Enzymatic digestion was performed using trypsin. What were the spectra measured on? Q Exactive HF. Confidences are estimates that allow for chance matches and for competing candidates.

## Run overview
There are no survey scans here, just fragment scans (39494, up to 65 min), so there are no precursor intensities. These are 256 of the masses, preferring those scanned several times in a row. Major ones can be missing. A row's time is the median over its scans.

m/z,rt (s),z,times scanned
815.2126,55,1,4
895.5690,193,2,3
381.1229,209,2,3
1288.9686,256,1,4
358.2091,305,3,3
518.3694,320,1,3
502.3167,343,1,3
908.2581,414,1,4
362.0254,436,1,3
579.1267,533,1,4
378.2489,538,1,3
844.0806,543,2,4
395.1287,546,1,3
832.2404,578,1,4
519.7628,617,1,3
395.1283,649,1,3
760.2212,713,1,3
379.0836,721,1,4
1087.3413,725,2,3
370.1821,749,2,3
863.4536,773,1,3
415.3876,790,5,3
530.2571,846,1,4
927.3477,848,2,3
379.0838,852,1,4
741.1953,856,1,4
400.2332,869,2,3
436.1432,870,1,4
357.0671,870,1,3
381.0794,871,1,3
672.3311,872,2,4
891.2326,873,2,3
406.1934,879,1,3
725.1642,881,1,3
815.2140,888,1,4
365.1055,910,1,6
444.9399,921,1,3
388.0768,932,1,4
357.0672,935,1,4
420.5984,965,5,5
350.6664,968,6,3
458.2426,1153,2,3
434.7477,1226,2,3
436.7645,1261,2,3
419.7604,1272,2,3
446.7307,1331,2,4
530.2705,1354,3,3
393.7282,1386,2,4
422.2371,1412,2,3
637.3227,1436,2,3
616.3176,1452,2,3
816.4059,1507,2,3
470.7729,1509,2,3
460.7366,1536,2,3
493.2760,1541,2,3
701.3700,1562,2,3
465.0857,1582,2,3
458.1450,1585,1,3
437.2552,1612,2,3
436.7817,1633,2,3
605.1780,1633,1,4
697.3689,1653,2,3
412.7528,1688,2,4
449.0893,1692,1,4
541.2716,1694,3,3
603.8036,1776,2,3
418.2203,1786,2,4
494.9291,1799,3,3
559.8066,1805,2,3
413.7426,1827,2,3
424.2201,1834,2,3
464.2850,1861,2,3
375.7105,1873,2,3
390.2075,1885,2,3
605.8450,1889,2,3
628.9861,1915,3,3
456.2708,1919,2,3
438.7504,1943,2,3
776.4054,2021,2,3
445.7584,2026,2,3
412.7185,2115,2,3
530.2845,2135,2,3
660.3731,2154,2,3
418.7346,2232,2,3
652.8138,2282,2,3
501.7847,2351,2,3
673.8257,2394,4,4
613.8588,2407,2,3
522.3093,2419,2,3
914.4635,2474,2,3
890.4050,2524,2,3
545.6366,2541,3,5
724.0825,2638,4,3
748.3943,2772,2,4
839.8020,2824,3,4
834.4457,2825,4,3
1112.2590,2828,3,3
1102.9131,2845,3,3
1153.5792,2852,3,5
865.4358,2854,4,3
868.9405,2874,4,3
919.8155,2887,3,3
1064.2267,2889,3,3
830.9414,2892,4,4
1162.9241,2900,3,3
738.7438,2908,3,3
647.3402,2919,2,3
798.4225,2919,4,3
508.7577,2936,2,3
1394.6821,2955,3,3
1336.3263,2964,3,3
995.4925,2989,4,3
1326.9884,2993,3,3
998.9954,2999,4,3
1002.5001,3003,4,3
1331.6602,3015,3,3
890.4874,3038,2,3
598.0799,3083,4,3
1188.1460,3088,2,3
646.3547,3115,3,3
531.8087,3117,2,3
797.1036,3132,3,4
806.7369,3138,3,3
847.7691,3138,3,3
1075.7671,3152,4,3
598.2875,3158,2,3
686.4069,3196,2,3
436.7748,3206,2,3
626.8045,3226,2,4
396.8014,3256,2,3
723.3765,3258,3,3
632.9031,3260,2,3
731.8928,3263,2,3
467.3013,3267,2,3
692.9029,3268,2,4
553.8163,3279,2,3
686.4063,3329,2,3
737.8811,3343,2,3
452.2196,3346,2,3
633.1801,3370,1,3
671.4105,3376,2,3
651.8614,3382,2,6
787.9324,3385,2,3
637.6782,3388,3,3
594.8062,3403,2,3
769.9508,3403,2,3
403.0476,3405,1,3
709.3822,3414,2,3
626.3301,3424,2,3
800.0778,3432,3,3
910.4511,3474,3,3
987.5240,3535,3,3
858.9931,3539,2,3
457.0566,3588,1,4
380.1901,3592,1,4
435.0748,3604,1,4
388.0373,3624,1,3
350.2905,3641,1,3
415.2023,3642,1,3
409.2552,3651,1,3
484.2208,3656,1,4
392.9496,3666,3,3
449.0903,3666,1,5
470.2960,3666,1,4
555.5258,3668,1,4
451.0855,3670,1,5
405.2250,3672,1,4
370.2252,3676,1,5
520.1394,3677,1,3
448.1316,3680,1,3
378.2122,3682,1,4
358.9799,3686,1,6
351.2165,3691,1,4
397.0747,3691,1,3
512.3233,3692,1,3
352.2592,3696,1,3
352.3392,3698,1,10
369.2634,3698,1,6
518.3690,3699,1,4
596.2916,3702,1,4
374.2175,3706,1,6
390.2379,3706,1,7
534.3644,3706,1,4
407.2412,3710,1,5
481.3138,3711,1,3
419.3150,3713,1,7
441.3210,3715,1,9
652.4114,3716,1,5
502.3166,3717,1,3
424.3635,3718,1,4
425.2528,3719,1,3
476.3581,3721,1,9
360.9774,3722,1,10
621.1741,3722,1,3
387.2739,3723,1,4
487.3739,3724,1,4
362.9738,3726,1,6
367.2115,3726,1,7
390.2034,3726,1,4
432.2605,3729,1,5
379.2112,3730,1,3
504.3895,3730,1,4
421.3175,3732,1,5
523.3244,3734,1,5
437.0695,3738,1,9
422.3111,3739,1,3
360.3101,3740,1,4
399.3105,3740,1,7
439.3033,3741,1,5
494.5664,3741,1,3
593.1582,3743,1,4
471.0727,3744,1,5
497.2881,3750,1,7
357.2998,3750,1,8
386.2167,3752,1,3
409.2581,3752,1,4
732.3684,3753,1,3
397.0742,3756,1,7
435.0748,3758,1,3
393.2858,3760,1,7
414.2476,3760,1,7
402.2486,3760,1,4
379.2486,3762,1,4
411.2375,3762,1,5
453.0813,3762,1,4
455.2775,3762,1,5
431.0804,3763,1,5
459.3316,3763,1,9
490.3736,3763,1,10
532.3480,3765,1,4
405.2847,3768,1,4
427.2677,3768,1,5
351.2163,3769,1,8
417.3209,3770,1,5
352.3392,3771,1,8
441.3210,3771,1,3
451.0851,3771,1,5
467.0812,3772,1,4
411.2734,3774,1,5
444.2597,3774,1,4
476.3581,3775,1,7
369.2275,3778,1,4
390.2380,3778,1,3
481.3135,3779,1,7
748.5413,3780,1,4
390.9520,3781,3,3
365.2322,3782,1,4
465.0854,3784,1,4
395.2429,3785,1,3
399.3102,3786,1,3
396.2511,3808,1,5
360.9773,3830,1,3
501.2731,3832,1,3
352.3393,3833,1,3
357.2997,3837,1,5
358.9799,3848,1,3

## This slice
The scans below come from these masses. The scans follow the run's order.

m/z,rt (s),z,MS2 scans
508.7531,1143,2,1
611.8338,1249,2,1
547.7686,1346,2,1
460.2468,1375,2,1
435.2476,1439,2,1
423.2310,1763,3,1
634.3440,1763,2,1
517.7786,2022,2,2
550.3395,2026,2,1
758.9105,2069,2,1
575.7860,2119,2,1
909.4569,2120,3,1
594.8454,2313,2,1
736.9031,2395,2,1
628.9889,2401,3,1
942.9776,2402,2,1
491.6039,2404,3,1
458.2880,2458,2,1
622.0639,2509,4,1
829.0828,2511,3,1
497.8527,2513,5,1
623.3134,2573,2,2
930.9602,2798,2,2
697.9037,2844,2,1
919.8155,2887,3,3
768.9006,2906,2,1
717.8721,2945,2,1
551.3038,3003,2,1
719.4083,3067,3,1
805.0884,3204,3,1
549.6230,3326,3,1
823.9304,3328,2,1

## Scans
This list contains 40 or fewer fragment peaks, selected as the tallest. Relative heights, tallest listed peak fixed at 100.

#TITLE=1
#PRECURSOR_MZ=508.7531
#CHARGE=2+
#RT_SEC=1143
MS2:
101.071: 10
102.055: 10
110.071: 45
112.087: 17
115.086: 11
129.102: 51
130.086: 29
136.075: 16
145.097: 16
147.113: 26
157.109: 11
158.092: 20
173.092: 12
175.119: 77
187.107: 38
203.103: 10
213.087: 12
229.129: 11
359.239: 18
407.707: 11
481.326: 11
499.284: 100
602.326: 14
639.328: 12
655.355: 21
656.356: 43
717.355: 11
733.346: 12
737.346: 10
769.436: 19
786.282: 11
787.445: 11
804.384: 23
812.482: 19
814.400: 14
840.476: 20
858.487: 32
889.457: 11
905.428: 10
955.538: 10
Call: TTPDGVEAAR
Confidence in the match: fairly high, 90%
Fragment ions: {"102.055": "imm E", "112.087": "imm R-NH3", "157.109": "y1-H2O", "158.092": "y1-NH3", "175.119": "y1", "203.103": "b2", "229.129": "y2-NH3", "407.707": "y8^2", "602.326": "y6", "717.355": "y7", "814.400": "y8"}

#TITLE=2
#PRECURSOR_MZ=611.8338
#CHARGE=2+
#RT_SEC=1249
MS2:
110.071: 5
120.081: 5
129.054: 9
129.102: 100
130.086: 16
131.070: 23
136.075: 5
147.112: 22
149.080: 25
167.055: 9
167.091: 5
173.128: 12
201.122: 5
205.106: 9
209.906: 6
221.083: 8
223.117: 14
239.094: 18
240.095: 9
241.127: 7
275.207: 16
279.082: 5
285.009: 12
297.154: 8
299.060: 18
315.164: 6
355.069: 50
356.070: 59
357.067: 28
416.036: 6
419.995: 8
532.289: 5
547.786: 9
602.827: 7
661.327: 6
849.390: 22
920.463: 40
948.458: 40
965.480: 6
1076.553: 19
Call: FLRDEMGVKK
Confidence in the match: high, 99%
Fragment ions: {"120.081": "imm F", "129.102": "y1-H2O", "130.086": "y1-NH3", "147.112": "y1", "275.207": "y2", "532.289": "b4", "602.827": "precursor-H2O^2", "661.327": "b5", "849.390": "b7", "920.463": "a8", "948.458": "b8", "1076.553": "b9"}

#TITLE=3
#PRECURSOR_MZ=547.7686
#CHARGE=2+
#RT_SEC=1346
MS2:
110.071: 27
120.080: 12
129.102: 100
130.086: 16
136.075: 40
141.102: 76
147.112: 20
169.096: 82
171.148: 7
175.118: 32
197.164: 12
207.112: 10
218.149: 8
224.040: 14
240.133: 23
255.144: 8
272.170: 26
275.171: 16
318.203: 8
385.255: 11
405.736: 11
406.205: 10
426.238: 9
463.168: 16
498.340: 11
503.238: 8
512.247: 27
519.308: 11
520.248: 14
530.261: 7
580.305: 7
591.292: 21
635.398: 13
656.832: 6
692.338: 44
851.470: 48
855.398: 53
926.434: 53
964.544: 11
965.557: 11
Call: APAYTANMGAK
Confidence in the match: high, 99%
Fragment ions: {"129.102": "y1-H2O", "130.086": "y1-NH3", "136.075": "imm Y", "141.102": "a2", "147.112": "y1", "169.096": "b2", "218.149": "y2", "240.133": "b3", "275.171": "y3", "406.205": "y4", "503.238": "y10-H2O^2", "512.247": "y10^2", "520.248": "y5", "591.292": "y6", "692.338": "y7", "855.398": "y8", "926.434": "y9"}
Probably co-isolated: KISEHLLPR, charge 2, m/z 546.83; its peaks: y1 175.118, y2 272.170, y3 385.255, y4 498.340, y5 635.398, y7 851.470

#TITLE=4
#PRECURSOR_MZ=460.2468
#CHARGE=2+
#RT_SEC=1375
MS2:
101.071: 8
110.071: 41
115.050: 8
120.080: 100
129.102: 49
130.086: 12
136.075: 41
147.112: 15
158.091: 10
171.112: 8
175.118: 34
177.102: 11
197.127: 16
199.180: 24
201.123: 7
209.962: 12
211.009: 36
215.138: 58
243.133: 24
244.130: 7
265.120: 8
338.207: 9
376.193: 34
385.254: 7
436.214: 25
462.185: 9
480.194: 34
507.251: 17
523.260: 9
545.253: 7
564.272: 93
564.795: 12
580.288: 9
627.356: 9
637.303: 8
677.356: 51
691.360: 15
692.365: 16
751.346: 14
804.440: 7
Call: ELLGASSSR
Confidence in the match: fairly high, 95%
Fragment ions: {"158.091": "y1-NH3", "175.118": "y1", "215.138": "a2", "243.133": "b2", "338.207": "b3-H2O", "436.214": "y4", "507.251": "y5", "564.272": "y6", "677.356": "y7"}

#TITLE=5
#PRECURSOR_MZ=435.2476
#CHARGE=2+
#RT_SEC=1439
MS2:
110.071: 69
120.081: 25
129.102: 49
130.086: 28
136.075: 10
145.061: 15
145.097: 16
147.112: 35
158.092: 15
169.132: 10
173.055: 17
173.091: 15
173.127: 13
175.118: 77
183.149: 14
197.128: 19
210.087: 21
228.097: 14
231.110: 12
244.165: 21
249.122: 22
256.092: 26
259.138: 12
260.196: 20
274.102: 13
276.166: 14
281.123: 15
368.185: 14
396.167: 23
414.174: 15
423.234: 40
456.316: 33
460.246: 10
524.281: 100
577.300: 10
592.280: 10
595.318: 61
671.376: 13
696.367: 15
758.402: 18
Call: EFHPVLK
Confidence in the match: medium, 80%
Fragment ions: {"110.071": "imm H", "120.081": "imm F", "129.102": "y1-H2O", "130.086": "y1-NH3", "147.112": "y1", "249.122": "a2", "260.196": "y2", "396.167": "b3-H2O", "414.174": "b3", "456.316": "y4", "592.280": "b5-H2O"}

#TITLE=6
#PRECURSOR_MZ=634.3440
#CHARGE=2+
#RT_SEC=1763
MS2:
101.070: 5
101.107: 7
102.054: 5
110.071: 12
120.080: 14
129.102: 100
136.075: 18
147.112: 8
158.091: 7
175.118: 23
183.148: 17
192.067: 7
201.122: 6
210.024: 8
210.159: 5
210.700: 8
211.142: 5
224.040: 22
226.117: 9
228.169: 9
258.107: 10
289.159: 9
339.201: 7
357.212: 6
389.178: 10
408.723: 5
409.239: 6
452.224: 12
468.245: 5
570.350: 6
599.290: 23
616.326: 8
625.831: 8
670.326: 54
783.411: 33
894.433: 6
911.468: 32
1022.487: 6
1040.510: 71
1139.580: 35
Call: KVEQIAFYGGR
Confidence in the match: high, 99%
Fragment ions: {"101.070": "imm Q", "101.107": "a1", "102.054": "imm E", "120.080": "imm F", "136.075": "imm Y", "158.091": "y1-NH3", "175.118": "y1", "210.159": "b2-H2O", "211.142": "b2-NH3", "228.169": "b2", "258.107": "int EQ", "289.159": "y3", "339.201": "b3-H2O", "357.212": "b3", "452.224": "y4", "468.245": "b4-NH3", "599.290": "y5", "625.831": "precursor-NH3^2", "670.326": "y6", "783.411": "y7", "911.468": "y8", "1040.510": "y9", "1139.580": "y10"}

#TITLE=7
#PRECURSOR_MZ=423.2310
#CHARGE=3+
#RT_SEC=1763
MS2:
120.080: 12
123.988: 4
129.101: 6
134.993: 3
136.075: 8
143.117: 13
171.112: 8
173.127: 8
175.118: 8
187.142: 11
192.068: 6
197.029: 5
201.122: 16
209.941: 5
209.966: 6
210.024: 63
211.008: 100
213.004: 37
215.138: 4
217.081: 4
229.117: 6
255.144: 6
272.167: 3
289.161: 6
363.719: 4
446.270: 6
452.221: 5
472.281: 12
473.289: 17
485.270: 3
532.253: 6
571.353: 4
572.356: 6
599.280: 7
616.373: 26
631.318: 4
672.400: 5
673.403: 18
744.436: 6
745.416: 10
Same neutral mass as scan 6, at another charge and at about the same time. Recurring here: scan 6's y1, y3 and y4.
Call: KVEQIAFYGGR
Confidence in the match: fairly high, 90%
Fragment ions: {"120.080": "imm F", "136.075": "imm Y", "175.118": "y1", "289.161": "y3", "452.221": "y4", "485.270": "b4"}

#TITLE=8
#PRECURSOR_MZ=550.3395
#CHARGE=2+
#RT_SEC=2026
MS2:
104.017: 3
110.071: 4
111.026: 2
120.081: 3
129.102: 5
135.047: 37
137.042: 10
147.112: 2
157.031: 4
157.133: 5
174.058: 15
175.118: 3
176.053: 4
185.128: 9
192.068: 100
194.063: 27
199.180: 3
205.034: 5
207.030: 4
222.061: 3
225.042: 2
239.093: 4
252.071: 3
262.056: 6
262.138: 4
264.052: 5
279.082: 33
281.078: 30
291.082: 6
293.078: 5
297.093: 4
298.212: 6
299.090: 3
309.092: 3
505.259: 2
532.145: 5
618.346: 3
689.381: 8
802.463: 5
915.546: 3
Call: LALIALKDDK
Confidence in the match: fairly high, 90%
Fragment ions: {"129.102": "y1-H2O", "147.112": "y1", "157.133": "a2", "185.128": "b2", "262.138": "y2", "298.212": "b3", "505.259": "y4", "618.346": "y5", "689.381": "y6", "802.463": "y7", "915.546": "y8"}

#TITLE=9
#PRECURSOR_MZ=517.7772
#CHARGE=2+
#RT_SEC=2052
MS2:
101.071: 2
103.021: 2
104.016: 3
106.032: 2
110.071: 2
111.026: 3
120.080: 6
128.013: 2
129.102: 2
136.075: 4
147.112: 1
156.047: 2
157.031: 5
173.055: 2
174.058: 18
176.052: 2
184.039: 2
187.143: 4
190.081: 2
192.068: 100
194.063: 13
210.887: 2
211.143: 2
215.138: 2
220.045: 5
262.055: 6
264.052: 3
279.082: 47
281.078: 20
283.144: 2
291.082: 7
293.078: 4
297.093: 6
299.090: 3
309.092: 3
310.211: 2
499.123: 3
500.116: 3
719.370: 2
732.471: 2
Call: no reliable match

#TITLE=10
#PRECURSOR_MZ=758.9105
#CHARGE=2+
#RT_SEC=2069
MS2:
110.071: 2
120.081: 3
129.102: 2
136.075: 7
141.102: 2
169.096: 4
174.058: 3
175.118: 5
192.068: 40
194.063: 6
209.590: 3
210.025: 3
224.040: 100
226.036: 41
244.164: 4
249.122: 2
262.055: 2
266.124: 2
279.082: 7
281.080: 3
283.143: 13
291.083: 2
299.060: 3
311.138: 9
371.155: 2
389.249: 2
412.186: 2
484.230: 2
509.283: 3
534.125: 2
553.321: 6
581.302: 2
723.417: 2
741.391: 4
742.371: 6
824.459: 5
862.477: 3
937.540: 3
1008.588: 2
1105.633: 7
Call: YFTPALTTIHQPK
Confidence in the match: high, 99%
Fragment ions: {"110.071": "imm H", "120.081": "imm F", "129.102": "y1-H2O", "136.075": "imm Y", "244.164": "y2", "283.143": "a2", "311.138": "b2", "412.186": "b3", "509.283": "y4", "553.321": "y10^2", "723.417": "y6", "824.459": "y7", "937.540": "y8", "1008.588": "y9", "1105.633": "y10"}

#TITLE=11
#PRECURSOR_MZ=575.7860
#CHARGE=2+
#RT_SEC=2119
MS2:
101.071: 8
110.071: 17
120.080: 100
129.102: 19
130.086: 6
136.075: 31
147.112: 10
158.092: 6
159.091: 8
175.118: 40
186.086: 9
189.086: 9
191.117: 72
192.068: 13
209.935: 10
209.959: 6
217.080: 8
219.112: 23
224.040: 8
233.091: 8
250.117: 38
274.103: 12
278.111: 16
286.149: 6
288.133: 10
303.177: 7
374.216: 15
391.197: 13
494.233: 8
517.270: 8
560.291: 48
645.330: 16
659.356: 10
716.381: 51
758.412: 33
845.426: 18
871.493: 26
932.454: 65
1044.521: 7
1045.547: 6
Call: AFSEGVWAQR
Confidence in the match: high, 99%
Fragment ions: {"101.071": "imm Q", "120.080": "imm F", "158.092": "y1-NH3", "159.091": "imm W", "175.118": "y1", "189.086": "int SE-CO", "191.117": "a2", "217.080": "int SE", "219.112": "b2", "274.103": "int SEG", "286.149": "y2-NH3", "288.133": "b3-H2O", "303.177": "y2", "374.216": "y3", "560.291": "y4", "659.356": "y5", "716.381": "y6", "845.426": "y7", "932.454": "y8"}

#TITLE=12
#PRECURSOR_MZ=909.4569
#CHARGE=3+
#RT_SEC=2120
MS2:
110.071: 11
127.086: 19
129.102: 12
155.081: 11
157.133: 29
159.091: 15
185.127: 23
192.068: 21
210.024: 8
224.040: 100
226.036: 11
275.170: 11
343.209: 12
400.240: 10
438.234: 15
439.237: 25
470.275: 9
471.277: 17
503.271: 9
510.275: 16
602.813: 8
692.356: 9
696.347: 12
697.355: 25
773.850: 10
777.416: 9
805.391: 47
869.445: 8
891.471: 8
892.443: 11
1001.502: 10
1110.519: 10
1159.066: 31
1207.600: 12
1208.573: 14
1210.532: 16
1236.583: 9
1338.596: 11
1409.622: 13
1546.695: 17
Call: AIAGPPSTSATLVHAQGTC[+71.0371]DTYAVAPR
Confidence in the match: fairly high, 90%
Fragment ions: {"110.071": "imm H", "157.133": "a2", "185.127": "b2", "343.209": "y3", "777.416": "y7", "892.443": "y8", "1110.519": "y21^2", "1159.066": "y22^2", "1207.600": "y23^2"}

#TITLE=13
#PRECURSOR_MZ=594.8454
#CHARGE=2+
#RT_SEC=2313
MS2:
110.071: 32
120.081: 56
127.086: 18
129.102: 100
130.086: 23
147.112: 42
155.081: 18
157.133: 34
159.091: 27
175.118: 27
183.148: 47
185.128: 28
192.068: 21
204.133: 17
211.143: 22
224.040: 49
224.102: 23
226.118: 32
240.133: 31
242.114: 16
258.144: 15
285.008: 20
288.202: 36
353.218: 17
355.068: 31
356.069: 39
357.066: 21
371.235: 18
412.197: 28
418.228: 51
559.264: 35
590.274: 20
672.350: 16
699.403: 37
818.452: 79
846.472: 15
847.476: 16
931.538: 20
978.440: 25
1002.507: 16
Call: KEIPQWFIK
Confidence in the match: fairly high, 90%
Fragment ions: {"120.081": "imm F", "129.102": "y1-H2O", "130.086": "y1-NH3", "147.112": "y1", "159.091": "imm W", "240.133": "b2-H2O", "258.144": "b2", "353.218": "b3-H2O", "412.197": "int PQW", "559.264": "int PQWF", "672.350": "int PQWFI", "818.452": "y6", "931.538": "y7"}

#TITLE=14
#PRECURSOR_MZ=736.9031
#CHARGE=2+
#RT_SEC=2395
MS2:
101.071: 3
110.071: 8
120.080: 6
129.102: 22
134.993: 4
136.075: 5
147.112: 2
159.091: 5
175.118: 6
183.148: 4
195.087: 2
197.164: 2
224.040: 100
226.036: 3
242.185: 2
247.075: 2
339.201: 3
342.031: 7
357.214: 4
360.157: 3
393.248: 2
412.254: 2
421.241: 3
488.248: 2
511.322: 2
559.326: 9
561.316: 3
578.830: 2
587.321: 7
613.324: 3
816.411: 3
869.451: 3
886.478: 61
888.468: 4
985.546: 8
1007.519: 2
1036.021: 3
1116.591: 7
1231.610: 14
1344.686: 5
Call: KLDMVPVEC[+71.0371]VIR
Confidence in the match: fairly high, 90%
Fragment ions: {"175.118": "y1", "242.185": "b2", "339.201": "b3-H2O", "357.214": "b3", "360.157": "int LDM", "488.248": "b4", "559.326": "a5", "561.316": "y4", "587.321": "b5", "869.451": "y7-NH3", "886.478": "y7", "985.546": "y8", "1116.591": "y9", "1231.610": "y10", "1344.686": "y11"}

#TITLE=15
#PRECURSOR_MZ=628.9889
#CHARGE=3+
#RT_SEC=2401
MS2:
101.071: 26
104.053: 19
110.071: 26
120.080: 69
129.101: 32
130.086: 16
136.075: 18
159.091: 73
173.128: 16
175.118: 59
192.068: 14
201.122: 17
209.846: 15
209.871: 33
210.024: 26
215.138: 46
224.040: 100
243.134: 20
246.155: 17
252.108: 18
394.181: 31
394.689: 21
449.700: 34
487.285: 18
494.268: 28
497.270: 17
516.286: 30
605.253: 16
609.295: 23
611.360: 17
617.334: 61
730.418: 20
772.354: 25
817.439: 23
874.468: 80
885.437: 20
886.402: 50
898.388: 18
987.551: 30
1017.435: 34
Call: NHHFSFQLGSLTNINR
Confidence in the match: high, 99%
Fragment ions: {"101.071": "imm Q", "110.071": "imm H", "120.080": "imm F", "175.118": "y1", "252.108": "b2", "449.700": "b7^2", "516.286": "y4", "605.253": "b5-H2O", "617.334": "y5", "730.418": "y6", "874.468": "y8", "898.388": "b7", "987.551": "y9"}

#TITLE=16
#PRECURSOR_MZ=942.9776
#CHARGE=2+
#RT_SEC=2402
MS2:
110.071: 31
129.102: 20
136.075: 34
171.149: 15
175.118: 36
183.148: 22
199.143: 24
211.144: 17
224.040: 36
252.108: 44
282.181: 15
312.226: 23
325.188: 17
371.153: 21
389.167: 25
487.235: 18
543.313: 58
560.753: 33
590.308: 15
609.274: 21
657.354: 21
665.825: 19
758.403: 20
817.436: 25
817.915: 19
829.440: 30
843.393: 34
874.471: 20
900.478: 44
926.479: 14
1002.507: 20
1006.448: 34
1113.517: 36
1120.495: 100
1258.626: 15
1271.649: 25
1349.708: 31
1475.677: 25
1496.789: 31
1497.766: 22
The same neutral mass as scan 15, in a different charge state and at about the same time. Recurring here: that scan's b2, y1 and y8.
Call: NHHFSFQLGSLTNINR
Confidence in the match: fairly high, 90%
Fragment ions: {"110.071": "imm H", "175.118": "y1", "252.108": "b2", "371.153": "b3-H2O", "389.167": "b3", "817.436": "y14^2", "874.471": "y8", "1349.708": "y12", "1496.789": "y13"}

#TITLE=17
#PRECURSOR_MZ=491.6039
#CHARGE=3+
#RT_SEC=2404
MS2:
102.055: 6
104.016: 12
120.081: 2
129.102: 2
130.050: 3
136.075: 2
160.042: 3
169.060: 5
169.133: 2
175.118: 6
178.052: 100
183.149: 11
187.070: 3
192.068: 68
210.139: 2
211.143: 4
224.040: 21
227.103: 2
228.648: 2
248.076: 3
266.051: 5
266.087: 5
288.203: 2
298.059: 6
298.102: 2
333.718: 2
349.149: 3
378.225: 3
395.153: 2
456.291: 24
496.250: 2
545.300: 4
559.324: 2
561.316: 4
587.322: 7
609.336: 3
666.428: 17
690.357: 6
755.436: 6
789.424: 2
Same neutral mass as scan 14, at another charge and at about the same time. Recurring here: scan 14's b5, y1 and y4.
Call: KLDMVPVEC[+71.0371]VIR
Confidence in the match: fairly high, 90%
Fragment ions: {"102.055": "imm E", "175.118": "y1", "288.203": "y2", "559.324": "a5", "561.316": "y4", "587.322": "b5", "690.357": "y5", "789.424": "y6"}

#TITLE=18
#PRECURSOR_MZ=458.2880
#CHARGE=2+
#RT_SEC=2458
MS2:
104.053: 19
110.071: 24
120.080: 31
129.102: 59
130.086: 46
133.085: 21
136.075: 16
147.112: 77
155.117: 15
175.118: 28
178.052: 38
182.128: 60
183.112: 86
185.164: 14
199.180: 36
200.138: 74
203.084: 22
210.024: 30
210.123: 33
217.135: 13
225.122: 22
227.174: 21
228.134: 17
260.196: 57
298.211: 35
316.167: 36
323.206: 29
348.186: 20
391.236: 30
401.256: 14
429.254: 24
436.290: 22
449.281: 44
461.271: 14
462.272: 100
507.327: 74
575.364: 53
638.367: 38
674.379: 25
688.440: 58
Call: QVLIAMIK
Confidence in the match: high, 99%
Fragment ions: {"104.053": "imm M", "129.102": "y1-H2O", "130.086": "y1-NH3", "147.112": "y1", "199.180": "int LI-CO", "200.138": "a2", "203.084": "int AM", "210.123": "b2-H2O", "227.174": "int LI", "228.134": "b2", "260.196": "y2", "298.211": "int LIA", "316.167": "int IAM", "323.206": "b3-H2O", "391.236": "y3", "429.254": "int LIAM", "436.290": "b4-H2O", "449.281": "precursor-H2O^2", "462.272": "y4", "507.327": "b5-H2O", "638.367": "b6-H2O", "688.440": "y6"}

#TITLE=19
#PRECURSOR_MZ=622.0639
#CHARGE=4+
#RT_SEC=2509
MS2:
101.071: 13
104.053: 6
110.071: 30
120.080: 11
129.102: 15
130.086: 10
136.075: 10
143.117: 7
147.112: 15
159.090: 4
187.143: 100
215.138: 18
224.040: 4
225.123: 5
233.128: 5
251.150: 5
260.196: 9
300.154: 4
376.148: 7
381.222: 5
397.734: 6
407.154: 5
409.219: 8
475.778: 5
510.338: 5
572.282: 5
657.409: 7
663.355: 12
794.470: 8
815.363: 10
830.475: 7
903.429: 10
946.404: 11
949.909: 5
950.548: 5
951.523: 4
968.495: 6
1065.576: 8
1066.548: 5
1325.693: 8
Call: TLASLHYENMPYDGVHFHILK
Confidence in the match: high, 99%
Fragment ions: {"104.053": "imm M", "110.071": "imm H", "120.080": "imm F", "129.102": "y1-H2O", "130.086": "y1-NH3", "136.075": "imm Y", "147.112": "y1", "187.143": "y3^2", "215.138": "b2", "251.150": "int LH", "260.196": "y2", "376.148": "int PYD", "397.734": "y6^2", "407.154": "int YEN", "409.219": "int ASLH", "475.778": "y8^2", "510.338": "y4", "657.409": "y5", "663.355": "y11^2", "794.470": "y6", "950.548": "y8", "1065.576": "y9", "1325.693": "y11"}

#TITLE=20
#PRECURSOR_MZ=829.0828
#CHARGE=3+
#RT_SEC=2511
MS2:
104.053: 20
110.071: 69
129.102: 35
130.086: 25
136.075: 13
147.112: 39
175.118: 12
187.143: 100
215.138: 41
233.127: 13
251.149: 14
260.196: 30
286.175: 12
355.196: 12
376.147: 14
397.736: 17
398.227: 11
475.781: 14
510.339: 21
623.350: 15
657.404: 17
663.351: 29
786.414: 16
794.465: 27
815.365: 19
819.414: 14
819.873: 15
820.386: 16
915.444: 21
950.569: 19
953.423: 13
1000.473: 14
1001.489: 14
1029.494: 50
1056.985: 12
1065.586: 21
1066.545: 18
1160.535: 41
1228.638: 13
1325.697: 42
The same neutral mass as scan 19, at another charge and at about the same time. Recurring here: that scan's y4, y5, y6, y6^2, y8^2, y9, y11 and y11^2.
Call: TLASLHYENMPYDGVHFHILK
Confidence in the match: high, 99%
Fragment ions: {"104.053": "imm M", "110.071": "imm H", "129.102": "y1-H2O", "130.086": "y1-NH3", "136.075": "imm Y", "147.112": "y1", "187.143": "y3^2", "215.138": "b2", "251.149": "int LH", "260.196": "y2", "286.175": "b3", "355.196": "b4-H2O", "376.147": "int PYD", "397.736": "y6^2", "475.781": "y8^2", "510.339": "y4", "623.350": "b6", "657.404": "y5", "663.351": "y11^2", "786.414": "b7", "794.465": "y6", "915.444": "b8", "1000.473": "y16^2", "1029.494": "b9", "1056.985": "b18^2", "1065.586": "y9", "1160.535": "b10", "1228.638": "y10", "1325.697": "y11"}

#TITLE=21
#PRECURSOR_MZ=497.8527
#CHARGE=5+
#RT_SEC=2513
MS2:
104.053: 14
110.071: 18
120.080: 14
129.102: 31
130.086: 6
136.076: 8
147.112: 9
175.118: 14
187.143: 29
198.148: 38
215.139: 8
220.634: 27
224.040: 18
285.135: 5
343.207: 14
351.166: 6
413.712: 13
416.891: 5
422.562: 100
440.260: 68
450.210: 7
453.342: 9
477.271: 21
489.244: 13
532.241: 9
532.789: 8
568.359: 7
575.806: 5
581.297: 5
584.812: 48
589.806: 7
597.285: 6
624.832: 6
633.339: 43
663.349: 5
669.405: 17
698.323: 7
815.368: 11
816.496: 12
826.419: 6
The same neutral mass as scan 20, in a different charge state and at about the same time. The peaks in common include scan 20's b2, y1, y3^2 and y11^2.
Call: TLASLHYENMPYDGVHFHILK
Confidence in the match: low, 60%
Fragment ions: {"104.053": "imm M", "110.071": "imm H", "120.080": "imm F", "129.102": "y1-H2O", "130.086": "y1-NH3", "136.076": "imm Y", "147.112": "y1", "187.143": "y3^2", "215.139": "b2", "663.349": "y11^2"}

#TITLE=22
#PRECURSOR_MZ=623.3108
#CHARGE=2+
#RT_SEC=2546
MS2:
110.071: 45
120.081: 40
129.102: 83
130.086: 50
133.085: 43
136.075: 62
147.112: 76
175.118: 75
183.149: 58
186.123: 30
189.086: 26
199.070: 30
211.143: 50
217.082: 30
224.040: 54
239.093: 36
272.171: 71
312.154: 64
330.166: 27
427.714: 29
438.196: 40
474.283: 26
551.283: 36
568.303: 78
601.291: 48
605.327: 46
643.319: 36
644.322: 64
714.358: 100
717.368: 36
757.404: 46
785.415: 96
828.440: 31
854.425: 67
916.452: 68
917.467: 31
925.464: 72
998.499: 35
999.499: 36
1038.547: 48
Call: DTLMALAEEPR
Confidence in the match: high, 99%
Fragment ions: {"175.118": "y1", "189.086": "a2", "199.070": "b2-H2O", "217.082": "b2", "272.171": "y2", "312.154": "b3-H2O", "330.166": "b3", "601.291": "y5", "785.415": "y7", "916.452": "y8"}

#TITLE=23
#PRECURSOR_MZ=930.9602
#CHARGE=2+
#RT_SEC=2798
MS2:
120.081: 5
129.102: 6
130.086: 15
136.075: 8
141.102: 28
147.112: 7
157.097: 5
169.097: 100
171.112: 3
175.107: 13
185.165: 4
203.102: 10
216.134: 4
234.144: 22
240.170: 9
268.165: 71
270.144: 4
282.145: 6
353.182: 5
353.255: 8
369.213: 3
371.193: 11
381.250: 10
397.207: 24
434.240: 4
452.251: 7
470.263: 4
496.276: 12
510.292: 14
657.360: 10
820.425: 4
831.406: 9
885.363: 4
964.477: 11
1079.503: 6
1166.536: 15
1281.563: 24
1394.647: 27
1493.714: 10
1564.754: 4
Call: no confident match

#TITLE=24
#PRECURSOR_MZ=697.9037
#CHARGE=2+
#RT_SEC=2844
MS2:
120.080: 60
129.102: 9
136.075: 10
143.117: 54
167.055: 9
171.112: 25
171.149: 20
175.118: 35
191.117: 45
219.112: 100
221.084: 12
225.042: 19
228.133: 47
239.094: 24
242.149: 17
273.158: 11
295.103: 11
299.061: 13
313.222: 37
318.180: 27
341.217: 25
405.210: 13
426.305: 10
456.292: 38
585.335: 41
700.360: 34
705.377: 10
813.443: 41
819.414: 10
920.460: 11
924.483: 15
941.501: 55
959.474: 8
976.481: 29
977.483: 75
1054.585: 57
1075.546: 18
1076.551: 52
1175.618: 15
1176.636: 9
Call: GIGIIQIDEPALR
Confidence in the match: high, 99%
Fragment ions: {"143.117": "a2", "171.112": "b2", "175.118": "y1", "228.133": "b3", "242.149": "int IQ", "313.222": "a4", "341.217": "b4", "456.292": "y4", "585.335": "y5", "700.360": "y6", "813.443": "y7", "924.483": "y8-NH3", "941.501": "y8", "1054.585": "y9"}

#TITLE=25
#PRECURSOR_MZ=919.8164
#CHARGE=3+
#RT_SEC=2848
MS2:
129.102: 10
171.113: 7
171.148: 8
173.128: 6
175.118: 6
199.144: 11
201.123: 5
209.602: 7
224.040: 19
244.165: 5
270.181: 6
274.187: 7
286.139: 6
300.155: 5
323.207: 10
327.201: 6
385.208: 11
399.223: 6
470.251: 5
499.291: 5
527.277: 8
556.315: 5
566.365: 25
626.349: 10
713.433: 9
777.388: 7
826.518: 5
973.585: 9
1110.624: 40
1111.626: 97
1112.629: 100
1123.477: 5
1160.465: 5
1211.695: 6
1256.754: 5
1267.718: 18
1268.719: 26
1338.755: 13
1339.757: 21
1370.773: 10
Call: unidentified

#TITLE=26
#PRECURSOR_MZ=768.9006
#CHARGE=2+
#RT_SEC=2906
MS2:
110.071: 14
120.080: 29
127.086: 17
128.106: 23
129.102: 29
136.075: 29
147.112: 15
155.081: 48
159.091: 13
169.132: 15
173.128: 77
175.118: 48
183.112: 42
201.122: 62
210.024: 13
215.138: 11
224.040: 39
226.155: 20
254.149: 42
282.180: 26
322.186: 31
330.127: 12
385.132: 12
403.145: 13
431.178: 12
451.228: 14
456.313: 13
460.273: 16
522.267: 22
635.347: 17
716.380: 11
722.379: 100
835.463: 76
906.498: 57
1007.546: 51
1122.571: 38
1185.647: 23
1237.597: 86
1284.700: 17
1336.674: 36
Call: VTVDDTAISLAEFR
Confidence in the match: high, 99%
Fragment ions: {"120.080": "imm F", "173.128": "a2", "175.118": "y1", "183.112": "b2-H2O", "201.122": "b2", "282.180": "b3-H2O", "322.186": "y2", "330.127": "int VDD", "403.145": "int DDTA", "431.178": "int TVDD", "451.228": "y3", "522.267": "y4", "635.347": "y5", "722.379": "y6", "835.463": "y7", "906.498": "y8", "1007.546": "y9", "1122.571": "y10", "1237.597": "y11", "1336.674": "y12"}

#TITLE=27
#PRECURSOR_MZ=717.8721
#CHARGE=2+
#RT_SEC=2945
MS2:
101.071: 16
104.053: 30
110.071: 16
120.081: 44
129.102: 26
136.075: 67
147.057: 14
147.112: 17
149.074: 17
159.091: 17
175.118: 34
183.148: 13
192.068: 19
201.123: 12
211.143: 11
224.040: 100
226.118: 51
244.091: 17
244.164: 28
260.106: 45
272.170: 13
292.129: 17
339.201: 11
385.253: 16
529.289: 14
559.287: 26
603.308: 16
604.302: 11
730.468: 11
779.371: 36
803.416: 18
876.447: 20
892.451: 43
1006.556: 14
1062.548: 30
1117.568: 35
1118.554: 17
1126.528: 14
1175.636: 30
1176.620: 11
Call: MQISVNEFLTPR
Confidence in the match: medium, 65%
Alternatives: FGIPQISTGDMLR (very low, 5%)
The fragments do not clearly separate these candidates.
Fragment ions (top candidate): {"101.071": "imm Q", "104.053": "imm M", "120.081": "imm F", "175.118": "y1", "260.106": "b2", "272.170": "y2", "559.287": "b5", "876.447": "y7", "1062.548": "y9", "1175.636": "y10"}

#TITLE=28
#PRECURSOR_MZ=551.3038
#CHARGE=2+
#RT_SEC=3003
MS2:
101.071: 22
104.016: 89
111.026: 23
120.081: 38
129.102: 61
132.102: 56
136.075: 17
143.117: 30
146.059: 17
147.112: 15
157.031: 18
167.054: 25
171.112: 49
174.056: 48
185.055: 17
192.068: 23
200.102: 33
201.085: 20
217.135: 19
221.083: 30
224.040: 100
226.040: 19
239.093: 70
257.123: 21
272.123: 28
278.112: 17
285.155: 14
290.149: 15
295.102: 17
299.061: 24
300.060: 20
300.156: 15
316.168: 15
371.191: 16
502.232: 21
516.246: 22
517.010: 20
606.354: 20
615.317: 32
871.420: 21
Call: VAEAMLAQGVL
Confidence in the match: high, 99%
Fragment ions: {"101.071": "imm Q", "132.102": "y1", "143.117": "a2", "171.112": "b2", "257.123": "int AQG", "272.123": "int AEA", "285.155": "int QGV", "300.156": "b3", "316.168": "int AML", "371.191": "b4", "502.232": "b5", "615.317": "b6"}

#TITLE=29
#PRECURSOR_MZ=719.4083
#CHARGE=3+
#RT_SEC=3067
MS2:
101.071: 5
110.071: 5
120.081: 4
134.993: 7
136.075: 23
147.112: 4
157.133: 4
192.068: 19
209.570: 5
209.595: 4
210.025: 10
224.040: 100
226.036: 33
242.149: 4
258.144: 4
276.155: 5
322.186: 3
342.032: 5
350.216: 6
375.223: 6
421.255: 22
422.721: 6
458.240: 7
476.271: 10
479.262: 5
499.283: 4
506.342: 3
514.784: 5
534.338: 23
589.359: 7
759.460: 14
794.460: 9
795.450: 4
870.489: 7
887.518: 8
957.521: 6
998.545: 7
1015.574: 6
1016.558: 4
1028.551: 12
Call: LVHAIPYYAIQQGLLTVEK
Confidence in the match: high, 99%
Fragment ions: {"101.071": "imm Q", "110.071": "imm H", "136.075": "imm Y", "147.112": "y1", "242.149": "int IQ", "258.144": "y2-H2O", "276.155": "y2", "322.186": "int HAI", "350.216": "b3", "375.223": "y3", "421.255": "b4", "476.271": "y4", "479.262": "b8^2", "499.283": "y9-H2O^2", "506.342": "a5", "514.784": "b9^2", "534.338": "b5", "589.359": "y5", "759.460": "y7", "794.460": "b7", "870.489": "y8-NH3", "887.518": "y8", "957.521": "b8", "998.545": "y9-NH3", "1015.574": "y9", "1028.551": "b9"}

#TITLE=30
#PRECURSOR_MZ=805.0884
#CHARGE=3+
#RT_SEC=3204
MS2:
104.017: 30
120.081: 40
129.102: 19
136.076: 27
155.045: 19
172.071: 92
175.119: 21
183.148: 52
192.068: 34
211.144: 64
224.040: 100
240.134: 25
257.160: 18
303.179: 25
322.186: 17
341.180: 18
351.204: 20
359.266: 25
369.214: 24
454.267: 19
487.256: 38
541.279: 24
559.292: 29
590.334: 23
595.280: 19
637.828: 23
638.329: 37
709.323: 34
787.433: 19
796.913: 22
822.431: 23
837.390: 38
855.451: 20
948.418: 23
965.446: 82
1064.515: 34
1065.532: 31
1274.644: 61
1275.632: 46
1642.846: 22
Call: GNIPIFEPGLTPLVQQNYEAGR
Confidence in the match: fairly high, 90%
Fragment ions: {"120.081": "imm F", "136.076": "imm Y", "155.045": "b2-NH3", "172.071": "b2", "175.119": "y1", "183.148": "int IP-CO", "211.144": "int IP", "257.160": "a3", "303.179": "y3", "369.214": "int PGLT", "487.256": "int PIFE", "595.280": "y5", "637.828": "y11^2", "709.323": "y6", "837.390": "y7", "948.418": "y8-NH3", "965.446": "y8", "1064.515": "y9", "1274.644": "y11", "1642.846": "y15"}

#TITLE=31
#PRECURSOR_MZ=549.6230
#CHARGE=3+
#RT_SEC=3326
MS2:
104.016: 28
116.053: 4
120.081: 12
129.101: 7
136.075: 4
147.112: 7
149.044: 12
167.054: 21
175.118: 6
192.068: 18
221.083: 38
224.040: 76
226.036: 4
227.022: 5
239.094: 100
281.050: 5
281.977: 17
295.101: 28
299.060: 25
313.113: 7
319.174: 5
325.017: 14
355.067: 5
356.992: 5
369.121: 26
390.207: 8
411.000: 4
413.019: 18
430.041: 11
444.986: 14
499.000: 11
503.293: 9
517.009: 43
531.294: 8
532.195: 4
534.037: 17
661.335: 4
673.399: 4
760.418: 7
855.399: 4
Call: GNASEIMALSGLLASGR
Confidence in the match: fairly high, 90%
Fragment ions: {"175.118": "y1", "313.113": "b4-NH3", "319.174": "y3", "390.207": "y4", "503.293": "y5", "673.399": "y7", "760.418": "y8"}

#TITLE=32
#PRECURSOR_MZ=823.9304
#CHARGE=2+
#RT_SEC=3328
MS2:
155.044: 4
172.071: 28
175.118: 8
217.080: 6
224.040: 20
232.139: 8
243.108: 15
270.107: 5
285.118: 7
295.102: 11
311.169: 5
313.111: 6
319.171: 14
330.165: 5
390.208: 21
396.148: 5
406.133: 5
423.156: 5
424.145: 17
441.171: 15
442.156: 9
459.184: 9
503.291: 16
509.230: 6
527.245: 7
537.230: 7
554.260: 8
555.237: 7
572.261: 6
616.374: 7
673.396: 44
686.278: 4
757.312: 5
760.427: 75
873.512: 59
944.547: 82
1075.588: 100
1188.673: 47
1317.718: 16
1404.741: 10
The same neutral mass as scan 31, in a different charge state and at about the same time. Recurring here: scan 31's y1, y3, y4, y5, y7 and y8.
Call: GNASEIMALSGLLASGR
Confidence in the match: high, 99%
Fragment ions: {"155.044": "b2-NH3", "172.071": "b2", "175.118": "y1", "217.080": "int SE", "232.139": "y2", "243.108": "b3", "313.111": "b4-NH3", "319.171": "y3", "330.165": "int SEI", "390.208": "y4", "441.171": "b5-H2O", "442.156": "b5-NH3", "459.184": "b5", "503.291": "y5", "555.237": "b6-NH3", "572.261": "b6", "616.374": "y6", "673.396": "y7", "686.278": "b7-NH3", "757.312": "b8-NH3", "760.427": "y8", "873.512": "y9", "944.547": "y10", "1075.588": "y11", "1188.673": "y12", "1317.718": "y13", "1404.741": "y14"}

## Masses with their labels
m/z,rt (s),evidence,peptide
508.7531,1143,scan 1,TTPDGVEAAR
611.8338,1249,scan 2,FLRDEMGVKK
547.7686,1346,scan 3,APAYTANMGAK
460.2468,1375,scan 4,ELLGASSSR
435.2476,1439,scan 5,EFHPVLK (uncertain)
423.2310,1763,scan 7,KVEQIAFYGGR
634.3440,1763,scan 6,KVEQIAFYGGR
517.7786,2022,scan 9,not assigned
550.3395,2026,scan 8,LALIALKDDK
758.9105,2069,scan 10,YFTPALTTIHQPK
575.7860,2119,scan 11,AFSEGVWAQR
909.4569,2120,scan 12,AIAGPPSTSATLVHAQGTC[+71.0371]DTYAVAPR
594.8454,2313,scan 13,KEIPQWFIK
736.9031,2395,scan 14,KLDMVPVEC[+71.0371]VIR
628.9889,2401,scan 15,NHHFSFQLGSLTNINR
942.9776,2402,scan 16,NHHFSFQLGSLTNINR
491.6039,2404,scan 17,KLDMVPVEC[+71.0371]VIR
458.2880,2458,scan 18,QVLIAMIK
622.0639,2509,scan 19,TLASLHYENMPYDGVHFHILK
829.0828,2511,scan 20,TLASLHYENMPYDGVHFHILK
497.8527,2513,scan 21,TLASLHYENMPYDGVHFHILK (uncertain)
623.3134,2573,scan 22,DTLMALAEEPR
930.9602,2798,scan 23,not assigned
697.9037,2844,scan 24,GIGIIQIDEPALR
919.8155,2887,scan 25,not assigned
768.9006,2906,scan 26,VTVDDTAISLAEFR
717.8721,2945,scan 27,MQISVNEFLTPR (uncertain)
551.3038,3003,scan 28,VAEAMLAQGVL
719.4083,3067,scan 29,LVHAIPYYAIQQGLLTVEK
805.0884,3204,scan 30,GNIPIFEPGLTPLVQQNYEAGR
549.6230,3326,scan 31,GNASEIMALSGLLASGR
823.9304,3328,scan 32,GNASEIMALSGLLASGR